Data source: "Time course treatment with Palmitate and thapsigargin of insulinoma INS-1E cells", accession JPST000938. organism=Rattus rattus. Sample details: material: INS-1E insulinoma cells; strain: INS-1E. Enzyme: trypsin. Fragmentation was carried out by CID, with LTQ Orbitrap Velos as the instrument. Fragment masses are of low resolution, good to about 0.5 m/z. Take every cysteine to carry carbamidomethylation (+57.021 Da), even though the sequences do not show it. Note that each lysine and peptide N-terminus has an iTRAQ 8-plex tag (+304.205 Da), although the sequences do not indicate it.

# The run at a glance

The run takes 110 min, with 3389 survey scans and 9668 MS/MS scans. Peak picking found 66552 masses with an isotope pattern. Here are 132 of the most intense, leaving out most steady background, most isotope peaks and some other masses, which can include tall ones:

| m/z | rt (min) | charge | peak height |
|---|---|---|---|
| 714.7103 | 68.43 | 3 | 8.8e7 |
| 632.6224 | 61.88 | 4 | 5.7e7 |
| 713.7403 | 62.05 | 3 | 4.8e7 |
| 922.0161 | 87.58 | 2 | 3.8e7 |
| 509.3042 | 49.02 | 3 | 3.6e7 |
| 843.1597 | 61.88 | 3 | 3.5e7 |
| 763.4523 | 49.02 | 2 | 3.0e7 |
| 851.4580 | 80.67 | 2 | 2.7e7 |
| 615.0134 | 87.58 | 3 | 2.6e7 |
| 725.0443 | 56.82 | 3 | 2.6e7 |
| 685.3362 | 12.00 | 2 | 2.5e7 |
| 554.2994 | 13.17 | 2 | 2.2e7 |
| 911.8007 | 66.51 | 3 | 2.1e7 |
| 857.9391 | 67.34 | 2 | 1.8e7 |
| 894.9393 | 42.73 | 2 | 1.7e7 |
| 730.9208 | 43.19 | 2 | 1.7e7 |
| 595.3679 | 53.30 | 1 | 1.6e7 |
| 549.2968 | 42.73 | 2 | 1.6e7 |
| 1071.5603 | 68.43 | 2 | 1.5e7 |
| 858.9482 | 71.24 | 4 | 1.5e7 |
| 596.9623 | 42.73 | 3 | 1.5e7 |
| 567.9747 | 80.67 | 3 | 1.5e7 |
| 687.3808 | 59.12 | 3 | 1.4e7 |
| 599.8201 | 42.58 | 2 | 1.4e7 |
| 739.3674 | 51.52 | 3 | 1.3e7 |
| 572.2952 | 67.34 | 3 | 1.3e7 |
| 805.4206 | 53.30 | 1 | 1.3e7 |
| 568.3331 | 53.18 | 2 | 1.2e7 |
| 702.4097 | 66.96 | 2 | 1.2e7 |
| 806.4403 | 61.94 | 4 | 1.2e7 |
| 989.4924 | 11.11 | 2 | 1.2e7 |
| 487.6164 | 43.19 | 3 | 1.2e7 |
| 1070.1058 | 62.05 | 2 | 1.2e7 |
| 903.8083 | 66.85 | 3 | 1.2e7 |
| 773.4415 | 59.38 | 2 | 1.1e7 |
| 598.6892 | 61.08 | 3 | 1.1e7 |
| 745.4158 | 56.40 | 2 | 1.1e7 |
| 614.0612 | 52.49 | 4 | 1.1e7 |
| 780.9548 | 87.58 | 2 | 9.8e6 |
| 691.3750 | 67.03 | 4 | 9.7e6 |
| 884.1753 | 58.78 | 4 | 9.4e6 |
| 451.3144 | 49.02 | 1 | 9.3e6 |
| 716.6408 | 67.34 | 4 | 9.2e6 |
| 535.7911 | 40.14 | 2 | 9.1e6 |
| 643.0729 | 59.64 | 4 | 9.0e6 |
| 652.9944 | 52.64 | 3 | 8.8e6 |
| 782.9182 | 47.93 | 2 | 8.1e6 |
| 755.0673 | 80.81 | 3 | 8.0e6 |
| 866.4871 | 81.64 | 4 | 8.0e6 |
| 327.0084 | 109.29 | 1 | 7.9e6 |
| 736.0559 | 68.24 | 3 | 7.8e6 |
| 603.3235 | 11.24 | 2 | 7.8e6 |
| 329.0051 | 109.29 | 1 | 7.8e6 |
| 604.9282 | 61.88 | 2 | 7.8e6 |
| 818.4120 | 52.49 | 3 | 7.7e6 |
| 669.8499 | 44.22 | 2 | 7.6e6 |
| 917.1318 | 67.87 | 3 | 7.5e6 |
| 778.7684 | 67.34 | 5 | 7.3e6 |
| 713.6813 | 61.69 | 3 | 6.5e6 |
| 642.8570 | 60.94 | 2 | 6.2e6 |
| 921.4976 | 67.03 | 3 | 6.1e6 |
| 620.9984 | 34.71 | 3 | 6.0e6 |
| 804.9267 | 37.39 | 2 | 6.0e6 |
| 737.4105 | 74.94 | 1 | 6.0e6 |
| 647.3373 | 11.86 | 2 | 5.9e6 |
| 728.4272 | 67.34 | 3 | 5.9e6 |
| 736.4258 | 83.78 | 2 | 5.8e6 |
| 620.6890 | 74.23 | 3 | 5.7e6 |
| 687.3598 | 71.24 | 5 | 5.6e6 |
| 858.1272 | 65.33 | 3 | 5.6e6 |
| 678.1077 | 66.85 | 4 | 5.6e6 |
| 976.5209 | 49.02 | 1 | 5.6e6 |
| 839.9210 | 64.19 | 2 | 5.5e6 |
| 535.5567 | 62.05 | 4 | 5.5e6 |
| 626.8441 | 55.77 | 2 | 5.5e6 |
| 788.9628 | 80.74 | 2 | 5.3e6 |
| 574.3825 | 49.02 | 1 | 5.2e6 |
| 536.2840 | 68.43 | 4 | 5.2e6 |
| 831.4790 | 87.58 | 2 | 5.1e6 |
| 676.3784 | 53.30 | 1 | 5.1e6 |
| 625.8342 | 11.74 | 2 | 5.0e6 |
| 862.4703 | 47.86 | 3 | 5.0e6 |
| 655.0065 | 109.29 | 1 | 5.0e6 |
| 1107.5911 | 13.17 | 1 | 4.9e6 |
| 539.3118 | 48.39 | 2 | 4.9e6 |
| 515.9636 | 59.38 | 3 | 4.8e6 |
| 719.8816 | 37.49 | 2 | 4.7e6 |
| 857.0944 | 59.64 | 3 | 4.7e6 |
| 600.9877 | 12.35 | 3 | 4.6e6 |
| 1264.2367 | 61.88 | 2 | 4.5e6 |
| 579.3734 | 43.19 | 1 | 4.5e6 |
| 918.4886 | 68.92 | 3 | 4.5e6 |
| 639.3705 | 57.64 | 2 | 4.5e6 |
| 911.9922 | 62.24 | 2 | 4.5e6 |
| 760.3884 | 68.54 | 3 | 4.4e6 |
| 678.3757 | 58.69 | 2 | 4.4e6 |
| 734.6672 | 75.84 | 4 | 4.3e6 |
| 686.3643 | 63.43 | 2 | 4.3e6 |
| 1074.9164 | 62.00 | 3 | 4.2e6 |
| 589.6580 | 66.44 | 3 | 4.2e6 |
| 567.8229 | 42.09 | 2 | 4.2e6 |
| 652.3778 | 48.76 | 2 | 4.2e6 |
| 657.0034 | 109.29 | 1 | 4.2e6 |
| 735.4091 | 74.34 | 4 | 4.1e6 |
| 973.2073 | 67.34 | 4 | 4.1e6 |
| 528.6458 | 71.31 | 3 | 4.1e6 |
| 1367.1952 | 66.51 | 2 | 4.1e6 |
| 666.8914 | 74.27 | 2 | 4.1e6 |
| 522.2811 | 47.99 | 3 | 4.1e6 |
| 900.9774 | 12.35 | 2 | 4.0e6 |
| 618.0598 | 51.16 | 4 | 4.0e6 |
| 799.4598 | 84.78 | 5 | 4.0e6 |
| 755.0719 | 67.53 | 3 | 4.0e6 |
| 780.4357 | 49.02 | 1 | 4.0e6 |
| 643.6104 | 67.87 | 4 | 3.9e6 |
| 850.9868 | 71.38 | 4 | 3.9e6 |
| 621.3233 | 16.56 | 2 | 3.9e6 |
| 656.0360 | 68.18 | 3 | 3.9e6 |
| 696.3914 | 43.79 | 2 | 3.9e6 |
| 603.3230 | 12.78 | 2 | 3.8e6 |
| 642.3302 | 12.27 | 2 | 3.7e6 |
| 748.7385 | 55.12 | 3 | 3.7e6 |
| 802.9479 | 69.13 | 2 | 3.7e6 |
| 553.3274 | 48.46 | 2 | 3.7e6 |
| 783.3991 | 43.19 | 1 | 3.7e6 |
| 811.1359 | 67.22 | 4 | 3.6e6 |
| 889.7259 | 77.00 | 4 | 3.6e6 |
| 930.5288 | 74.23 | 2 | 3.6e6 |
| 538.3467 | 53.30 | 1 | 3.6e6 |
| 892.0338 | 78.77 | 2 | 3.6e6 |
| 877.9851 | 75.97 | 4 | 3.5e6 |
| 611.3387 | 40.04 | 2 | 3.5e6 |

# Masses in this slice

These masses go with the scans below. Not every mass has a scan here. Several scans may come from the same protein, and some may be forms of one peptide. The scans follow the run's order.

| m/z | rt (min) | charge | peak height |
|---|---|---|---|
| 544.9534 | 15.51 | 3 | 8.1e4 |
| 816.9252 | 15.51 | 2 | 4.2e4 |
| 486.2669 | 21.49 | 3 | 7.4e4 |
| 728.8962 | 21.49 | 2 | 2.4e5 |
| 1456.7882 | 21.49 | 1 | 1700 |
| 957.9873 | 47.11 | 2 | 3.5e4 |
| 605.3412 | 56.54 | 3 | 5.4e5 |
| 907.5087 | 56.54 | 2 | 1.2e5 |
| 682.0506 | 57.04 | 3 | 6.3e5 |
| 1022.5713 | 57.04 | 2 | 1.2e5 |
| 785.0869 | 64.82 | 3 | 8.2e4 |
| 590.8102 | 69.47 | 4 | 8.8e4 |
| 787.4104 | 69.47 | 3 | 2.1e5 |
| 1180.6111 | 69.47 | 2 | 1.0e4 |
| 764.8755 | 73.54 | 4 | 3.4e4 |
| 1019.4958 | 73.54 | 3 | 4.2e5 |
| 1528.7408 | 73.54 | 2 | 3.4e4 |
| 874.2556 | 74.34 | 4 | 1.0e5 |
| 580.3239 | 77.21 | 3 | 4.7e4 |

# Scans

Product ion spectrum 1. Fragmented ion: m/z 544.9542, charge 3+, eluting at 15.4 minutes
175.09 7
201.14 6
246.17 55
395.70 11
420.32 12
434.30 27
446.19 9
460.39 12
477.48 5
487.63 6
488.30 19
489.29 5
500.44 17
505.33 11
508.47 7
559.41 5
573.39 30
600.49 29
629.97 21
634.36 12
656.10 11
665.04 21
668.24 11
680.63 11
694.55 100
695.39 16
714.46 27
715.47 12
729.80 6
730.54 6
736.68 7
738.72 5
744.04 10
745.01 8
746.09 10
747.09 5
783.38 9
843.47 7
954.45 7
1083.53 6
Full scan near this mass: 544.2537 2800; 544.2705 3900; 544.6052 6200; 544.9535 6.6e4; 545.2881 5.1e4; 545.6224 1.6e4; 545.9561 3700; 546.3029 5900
Assignments:
y1: 175.09
y2: 246.17
y4: 488.30
y6: 714.46
y7: 843.47
y8 2+: 500.44
y10 2+: 600.49
b1: 434.30
b2: 505.33
b3: 634.36
b4 2+: 395.70
b5 2+: 460.39
b7 2+: 573.39
b8 2+: 629.97
b9 2+: 694.55
b10 2+: 729.80
y4 isotope: 489.29
y6 isotope: 715.47
First choice: EAEREPELEAR (confidence 0.99)
Source protein: Intraflagellar transport protein 140 homolog (Ift140, F1LY69, Rattus norvegicus)

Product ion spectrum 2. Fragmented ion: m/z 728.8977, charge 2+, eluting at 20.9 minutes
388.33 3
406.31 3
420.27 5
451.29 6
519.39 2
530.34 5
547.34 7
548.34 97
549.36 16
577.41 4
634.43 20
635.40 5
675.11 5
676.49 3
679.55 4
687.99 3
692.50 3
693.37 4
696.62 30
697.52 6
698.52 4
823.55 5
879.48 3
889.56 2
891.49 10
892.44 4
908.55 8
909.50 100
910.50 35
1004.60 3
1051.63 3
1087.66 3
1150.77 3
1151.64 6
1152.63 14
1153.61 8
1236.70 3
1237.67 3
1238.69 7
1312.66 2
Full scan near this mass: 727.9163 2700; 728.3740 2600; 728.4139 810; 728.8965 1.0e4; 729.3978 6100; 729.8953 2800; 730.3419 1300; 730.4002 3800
Assignments:
y1: 451.29
y2: 548.34
y4: 823.55
y6: 1051.63
b1: 406.31
b2: 519.39
b3: 634.43
b5: 909.50
y2-H2O: 530.34
b5-H2O: 891.49
y2 isotope: 549.36
b3 isotope: 635.40
b5-H2O isotope: 892.44
b5 isotope: 910.50
First choice: TLDCDPK (confidence 0.98)
Source protein: Glutamine synthetase (Glul, P09606, Rattus norvegicus)

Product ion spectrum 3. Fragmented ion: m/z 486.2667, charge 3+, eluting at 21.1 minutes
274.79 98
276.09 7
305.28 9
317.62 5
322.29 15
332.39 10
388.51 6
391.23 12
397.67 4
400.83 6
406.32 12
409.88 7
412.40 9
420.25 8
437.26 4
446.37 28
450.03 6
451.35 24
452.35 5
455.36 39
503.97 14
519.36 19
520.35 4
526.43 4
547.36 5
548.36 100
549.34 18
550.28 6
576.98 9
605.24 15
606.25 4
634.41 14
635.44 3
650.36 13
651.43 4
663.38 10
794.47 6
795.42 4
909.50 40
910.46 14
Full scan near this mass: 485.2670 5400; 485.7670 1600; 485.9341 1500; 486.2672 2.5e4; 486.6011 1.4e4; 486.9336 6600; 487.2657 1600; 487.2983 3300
The same neutral mass as scan 2, in a different charge state and at about the same time. Recurring here: scan 2's b1, b2, b3, b5, y1 and y2.
Assignments:
y1: 451.35
y2: 548.36
y2 2+: 274.79
y3: 663.38
y3 2+: 332.39
y4 2+: 412.40
y6 2+: 526.43
b1: 406.32
b2: 519.36
b3: 634.41
b4: 794.47
b4 2+: 397.67
b5: 909.50
b5 2+: 455.36
b6 2+: 503.97
b5-H2O 2+: 446.37
y1 isotope: 452.35
b2 isotope: 520.35
y2 isotope: 549.34
b3 isotope: 635.44
b4 isotope: 795.42
b5 isotope: 910.46
First choice: TLDCDPK (confidence 0.99)
Source protein: Glutamine synthetase (Glul, P09606, Rattus norvegicus)

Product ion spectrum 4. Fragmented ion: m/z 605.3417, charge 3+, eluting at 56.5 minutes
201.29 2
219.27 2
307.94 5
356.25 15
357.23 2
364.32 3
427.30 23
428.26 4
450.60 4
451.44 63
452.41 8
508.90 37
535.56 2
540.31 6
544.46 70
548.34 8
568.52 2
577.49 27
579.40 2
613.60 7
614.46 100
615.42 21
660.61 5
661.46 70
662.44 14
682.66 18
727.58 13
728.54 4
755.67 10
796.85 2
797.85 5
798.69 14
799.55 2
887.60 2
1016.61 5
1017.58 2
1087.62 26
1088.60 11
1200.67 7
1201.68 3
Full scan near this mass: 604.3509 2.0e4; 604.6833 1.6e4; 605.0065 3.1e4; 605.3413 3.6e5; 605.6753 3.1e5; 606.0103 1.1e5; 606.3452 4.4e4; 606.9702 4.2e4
Assignments:
y1: 451.44
y2: 614.46
y2 2+: 307.94
y3: 727.58
y3 2+: 364.32
y4: 798.69
y7 2+: 577.49
b2: 548.34
b3: 661.46
b5: 887.60
b6: 1016.61
b6 2+: 508.90
b7: 1087.62
b7 2+: 544.46
b8: 1200.67
b9 2+: 682.66
y7-H2O 2+: 568.52
y1 isotope: 452.41
y2 isotope: 615.42
b3 isotope: 662.44
y3 isotope: 728.54
y4 isotope: 799.55
b6 isotope: 1017.58
b7 isotope: 1088.60
b8 isotope: 1201.68
First choice: NEIPEEALYK (confidence 0.99)
Source protein: Plasma membrane calcium-transporting ATPase 1 (Atp2b1, P11505, Rattus norvegicus)

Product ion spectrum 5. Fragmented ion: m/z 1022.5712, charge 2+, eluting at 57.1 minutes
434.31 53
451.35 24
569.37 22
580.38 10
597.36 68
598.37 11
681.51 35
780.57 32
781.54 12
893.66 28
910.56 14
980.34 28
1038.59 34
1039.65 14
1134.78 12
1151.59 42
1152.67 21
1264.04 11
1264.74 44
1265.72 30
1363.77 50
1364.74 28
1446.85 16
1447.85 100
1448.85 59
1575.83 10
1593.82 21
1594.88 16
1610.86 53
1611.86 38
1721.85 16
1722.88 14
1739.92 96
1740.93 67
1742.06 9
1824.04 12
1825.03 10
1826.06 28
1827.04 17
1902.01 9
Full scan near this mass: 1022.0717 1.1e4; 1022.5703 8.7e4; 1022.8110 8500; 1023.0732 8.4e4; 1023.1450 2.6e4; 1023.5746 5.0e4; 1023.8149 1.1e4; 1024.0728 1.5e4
Assignments:
y1: 451.35
y2: 580.38
y3: 681.51
y4: 780.57
y5: 893.66
y7: 1134.78
y10: 1447.85
y11: 1610.86
b1: 434.31
b2: 597.36
b5: 910.56
b6: 1038.59
b7: 1151.59
b8: 1264.74
b9: 1363.77
b11: 1593.82
b10-H2O: 1446.85
b11-H2O: 1575.83
a2: 569.37
b2 isotope: 598.37
b6 isotope: 1039.65
b7 isotope: 1152.67
b8 isotope: 1265.72
b9 isotope: 1364.74
y10 isotope: 1448.85
b11 isotope: 1594.88
y11 isotope: 1611.86
First choice: EYPSEQIIVTEK (confidence 0.99)
Source protein: DET1- and DDB1-associated protein 1 (Dda1, D4AED2, Rattus norvegicus)

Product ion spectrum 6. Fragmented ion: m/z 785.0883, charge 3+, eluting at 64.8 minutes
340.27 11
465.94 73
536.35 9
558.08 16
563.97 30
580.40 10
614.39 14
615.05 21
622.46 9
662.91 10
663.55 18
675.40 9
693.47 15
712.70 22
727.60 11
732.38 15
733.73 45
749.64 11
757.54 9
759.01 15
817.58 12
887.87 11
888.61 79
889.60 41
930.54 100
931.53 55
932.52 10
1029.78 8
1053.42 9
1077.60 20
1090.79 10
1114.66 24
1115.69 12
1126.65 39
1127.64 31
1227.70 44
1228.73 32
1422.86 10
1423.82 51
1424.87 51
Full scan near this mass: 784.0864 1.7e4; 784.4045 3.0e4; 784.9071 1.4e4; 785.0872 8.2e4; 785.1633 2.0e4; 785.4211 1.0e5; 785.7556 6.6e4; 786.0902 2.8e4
Assignments: no assignments
First choice: unidentified

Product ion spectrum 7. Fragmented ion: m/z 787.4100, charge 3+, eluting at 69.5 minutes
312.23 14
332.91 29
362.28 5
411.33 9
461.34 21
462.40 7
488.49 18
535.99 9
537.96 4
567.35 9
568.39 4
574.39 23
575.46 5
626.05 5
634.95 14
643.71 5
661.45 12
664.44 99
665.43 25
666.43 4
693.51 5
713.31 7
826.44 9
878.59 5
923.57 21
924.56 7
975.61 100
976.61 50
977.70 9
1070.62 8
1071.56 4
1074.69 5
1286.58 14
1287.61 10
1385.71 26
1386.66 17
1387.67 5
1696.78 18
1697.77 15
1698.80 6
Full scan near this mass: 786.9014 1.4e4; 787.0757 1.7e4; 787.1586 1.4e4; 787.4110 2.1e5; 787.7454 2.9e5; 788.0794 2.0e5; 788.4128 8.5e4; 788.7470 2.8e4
Assignments:
y2: 312.23
y3: 411.33
y5: 567.35
y6: 664.44
y6 2+: 332.91
y8: 878.59
y9 2+: 488.49
y10: 1074.69
y10 2+: 537.96
b1: 362.28
b2: 461.34
b3: 574.39
b4: 661.45
b6: 923.57
b7: 1070.62
b7 2+: 535.99
b9: 1286.58
b9 2+: 643.71
b10: 1385.71
b10 2+: 693.51
b13: 1696.78
b9-H2O 2+: 634.95
y9 or b16 2+: 975.61
b2 isotope: 462.40
y5 isotope: 568.39
b3 isotope: 575.46
y6 isotope: 665.43
b6 isotope: 924.56
b7 isotope: 1071.56
b9 isotope: 1287.61
b10 isotope: 1386.66
b13 isotope: 1697.77
First choice: GVLSDFM(ox)TDVPVDPGVVHR (confidence 0.99)
Source protein: Tumor protein D54 (Tpd52l2, Q6PCT3, Rattus norvegicus)

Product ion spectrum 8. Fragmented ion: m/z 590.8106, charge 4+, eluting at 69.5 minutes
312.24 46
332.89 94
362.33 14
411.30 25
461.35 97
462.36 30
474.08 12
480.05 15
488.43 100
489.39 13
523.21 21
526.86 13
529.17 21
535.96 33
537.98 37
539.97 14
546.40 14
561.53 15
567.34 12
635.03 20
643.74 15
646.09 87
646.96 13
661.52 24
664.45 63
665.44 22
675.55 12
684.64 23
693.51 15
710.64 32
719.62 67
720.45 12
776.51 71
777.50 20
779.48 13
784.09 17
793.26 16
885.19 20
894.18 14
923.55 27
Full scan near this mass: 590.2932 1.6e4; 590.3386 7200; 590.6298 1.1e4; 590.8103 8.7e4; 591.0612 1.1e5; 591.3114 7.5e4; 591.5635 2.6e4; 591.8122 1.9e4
The same neutral mass as scan 7, at another charge and at about the same time. The peaks in common include that scan's b10 2+, y2, y3, y5, y6, y6 2+, y9 2+ and y10 2+.
Assignments:
y2: 312.24
y3: 411.30
y5: 567.34
y6: 664.45
y6 2+: 332.89
y7: 779.48
y9 2+: 488.43
y10 2+: 537.98
y12 2+: 646.09
y13 2+: 719.62
y14 2+: 793.26
y16 2+: 894.18
b1: 362.33
b2: 461.35
b4: 661.52
b5: 776.51
b6: 923.55
b7 2+: 535.96
b10 2+: 693.51
y14-H2O 2+: 784.09
b9-H2O 2+: 635.03
b10-H2O 2+: 684.64
a3: 546.40
b2 isotope: 462.36
y6 isotope: 665.44
b5 isotope: 777.50
First choice: GVLSDFM(ox)TDVPVDPGVVHR (confidence 0.99)
Source protein: Tumor protein D54 (Tpd52l2, Q6PCT3, Rattus norvegicus)

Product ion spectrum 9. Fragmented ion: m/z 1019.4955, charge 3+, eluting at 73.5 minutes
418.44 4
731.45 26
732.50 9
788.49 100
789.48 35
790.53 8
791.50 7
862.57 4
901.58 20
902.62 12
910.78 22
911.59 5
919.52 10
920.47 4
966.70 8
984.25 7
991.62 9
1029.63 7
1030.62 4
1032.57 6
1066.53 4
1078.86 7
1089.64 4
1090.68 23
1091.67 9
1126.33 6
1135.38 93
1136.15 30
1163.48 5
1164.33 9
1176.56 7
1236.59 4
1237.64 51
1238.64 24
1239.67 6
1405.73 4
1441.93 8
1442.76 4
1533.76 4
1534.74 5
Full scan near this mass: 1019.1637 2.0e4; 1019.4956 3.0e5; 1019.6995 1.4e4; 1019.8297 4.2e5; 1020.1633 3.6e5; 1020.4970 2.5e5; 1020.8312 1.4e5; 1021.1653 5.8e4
Assignments:
y6: 731.45
y7: 788.49
y8: 901.58
y9: 1029.63
y10: 1176.56
y15 2+: 910.78
y16 2+: 984.25
b1: 418.44
b6: 862.57
b7: 991.62
b8: 1090.68
b9: 1237.64
b11: 1405.73
b12: 1533.76
b16 2+: 1078.86
b17 2+: 1135.38
b23 2+: 1441.93
b17-H2O 2+: 1126.33
y6 isotope: 732.50
y7 isotope: 789.48
y8 isotope: 902.62
y9 isotope: 1030.62
b8 isotope: 1091.67
b9 isotope: 1238.64
b12 isotope: 1534.74
First choice: ITGTNAEVM(ox)PAQW(diox)EFQIGPCEGIR (confidence 0.85)
Source protein: Glutamine synthetase (Glul, P09606, Rattus norvegicus)

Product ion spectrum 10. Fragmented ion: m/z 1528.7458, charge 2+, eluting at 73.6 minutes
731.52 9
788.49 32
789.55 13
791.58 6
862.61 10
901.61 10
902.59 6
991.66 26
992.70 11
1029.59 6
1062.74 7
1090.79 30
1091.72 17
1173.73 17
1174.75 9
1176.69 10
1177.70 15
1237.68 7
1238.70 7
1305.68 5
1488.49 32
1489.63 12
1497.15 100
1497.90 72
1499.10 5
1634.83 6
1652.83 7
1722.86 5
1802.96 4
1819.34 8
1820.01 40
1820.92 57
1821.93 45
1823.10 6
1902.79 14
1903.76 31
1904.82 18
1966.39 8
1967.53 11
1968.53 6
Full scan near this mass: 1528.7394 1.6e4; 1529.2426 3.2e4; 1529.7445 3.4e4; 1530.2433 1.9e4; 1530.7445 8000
Same neutral mass as scan 9, in a different charge state and at about the same time. Shared peaks include that scan's b7, b8, b9, y6, y7, y8, y9 and y10.
Assignments:
y6: 731.52
y7: 788.49
y8: 901.61
y9: 1029.59
y10: 1176.69
y11: 1305.68
y14: 1722.86
y15: 1820.01
b5: 791.58
b6: 862.61
b7: 991.66
b8: 1090.79
b9: 1237.68
y13-NH3: 1634.83
y15-NH3: 1802.96
a8: 1062.74
y7 isotope: 789.55
y8 isotope: 902.59
b7 isotope: 992.70
b8 isotope: 1091.72
First choice: ITGTNAEVM(ox)PAQW(diox)EFQIGPCEGIR (confidence 0.85)
Source protein: Glutamine synthetase (Glul, P09606, Rattus norvegicus)

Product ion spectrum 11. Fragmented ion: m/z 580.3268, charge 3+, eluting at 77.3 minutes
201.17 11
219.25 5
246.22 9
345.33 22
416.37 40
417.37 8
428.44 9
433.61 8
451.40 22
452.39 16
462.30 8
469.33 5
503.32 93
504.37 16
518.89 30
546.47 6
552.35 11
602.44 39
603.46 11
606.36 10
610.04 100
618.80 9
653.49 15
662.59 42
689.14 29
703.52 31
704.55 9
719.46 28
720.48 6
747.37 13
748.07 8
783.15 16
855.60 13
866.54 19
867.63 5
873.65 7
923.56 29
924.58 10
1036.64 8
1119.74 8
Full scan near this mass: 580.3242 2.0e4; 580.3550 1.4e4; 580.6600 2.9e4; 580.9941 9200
Assignments:
y2: 246.22
y3: 345.33
y4: 416.37
y5: 503.32
y6: 602.44
y7: 703.52
y9: 873.65
b3: 606.36
b4: 719.46
b5: 866.54
b6: 923.56
b6 2+: 462.30
b7: 1036.64
b7 2+: 518.89
b9 2+: 618.80
b10 2+: 662.59
b12 2+: 747.37
b13 2+: 783.15
y9-H2O: 855.60
y9-H2O 2+: 428.44
b8-H2O: 1119.74
b9-H2O 2+: 610.04
b10-H2O 2+: 653.49
b11-H2O 2+: 689.14
y4 isotope: 417.37
y5 isotope: 504.37
y6 isotope: 603.46
y7 isotope: 704.55
b4 isotope: 720.48
b5 isotope: 867.63
b6 isotope: 924.58
First choice: GEDLFGLTVSAVAR (confidence 0.99)
Source protein: [histone H3]-lysine(4) N-methyltransferase (Kmt2c, A0ABK0LYY3, Rattus norvegicus)

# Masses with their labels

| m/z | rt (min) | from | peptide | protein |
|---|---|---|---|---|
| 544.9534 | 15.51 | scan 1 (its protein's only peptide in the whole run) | EAEREPELEAR | Ift140 (rests on one peptide) |
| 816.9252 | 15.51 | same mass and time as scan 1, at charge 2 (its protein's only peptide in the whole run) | EAEREPELEAR | Ift140 (rests on one peptide) |
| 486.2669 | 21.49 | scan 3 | TLDCDPK | Glul |
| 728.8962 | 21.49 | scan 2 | TLDCDPK | Glul |
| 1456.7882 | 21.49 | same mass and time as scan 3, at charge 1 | TLDCDPK | Glul |
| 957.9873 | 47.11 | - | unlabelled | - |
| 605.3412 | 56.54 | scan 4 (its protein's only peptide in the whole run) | NEIPEEALYK | Atp2b1 (rests on one peptide) |
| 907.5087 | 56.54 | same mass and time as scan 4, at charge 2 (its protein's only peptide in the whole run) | NEIPEEALYK | Atp2b1 (rests on one peptide) |
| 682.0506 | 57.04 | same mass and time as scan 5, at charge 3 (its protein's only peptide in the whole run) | EYPSEQIIVTEK | Dda1 (rests on one peptide) |
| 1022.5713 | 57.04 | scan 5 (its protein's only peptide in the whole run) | EYPSEQIIVTEK | Dda1 (rests on one peptide) |
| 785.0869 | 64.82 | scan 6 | unlabelled | - |
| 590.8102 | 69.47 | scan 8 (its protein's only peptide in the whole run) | GVLSDFM(ox)TDVPVDPGVVHR | Tpd52l2 (rests on one peptide) |
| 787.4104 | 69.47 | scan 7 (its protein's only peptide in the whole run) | GVLSDFM(ox)TDVPVDPGVVHR | Tpd52l2 (rests on one peptide) |
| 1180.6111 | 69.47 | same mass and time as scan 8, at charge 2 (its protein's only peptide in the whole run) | GVLSDFM(ox)TDVPVDPGVVHR | Tpd52l2 (rests on one peptide) |
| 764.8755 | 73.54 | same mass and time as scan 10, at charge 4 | ITGTNAEVM(ox)PAQW(diox)EFQIGPCEGIR | Glul |
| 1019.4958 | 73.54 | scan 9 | ITGTNAEVM(ox)PAQW(diox)EFQIGPCEGIR | Glul |
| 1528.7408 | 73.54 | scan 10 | ITGTNAEVM(ox)PAQW(diox)EFQIGPCEGIR | Glul |
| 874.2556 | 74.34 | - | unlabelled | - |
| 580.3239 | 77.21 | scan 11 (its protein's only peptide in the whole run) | GEDLFGLTVSAVAR | Kmt2c (rests on one peptide) |

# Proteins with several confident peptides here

- Scans 2, 3, 9 and 10: 2 peptides of Glutamine synthetase (Glul, P09606, Rattus norvegicus). These scans cover residues 46-52 and 190-213 of its 373 residues.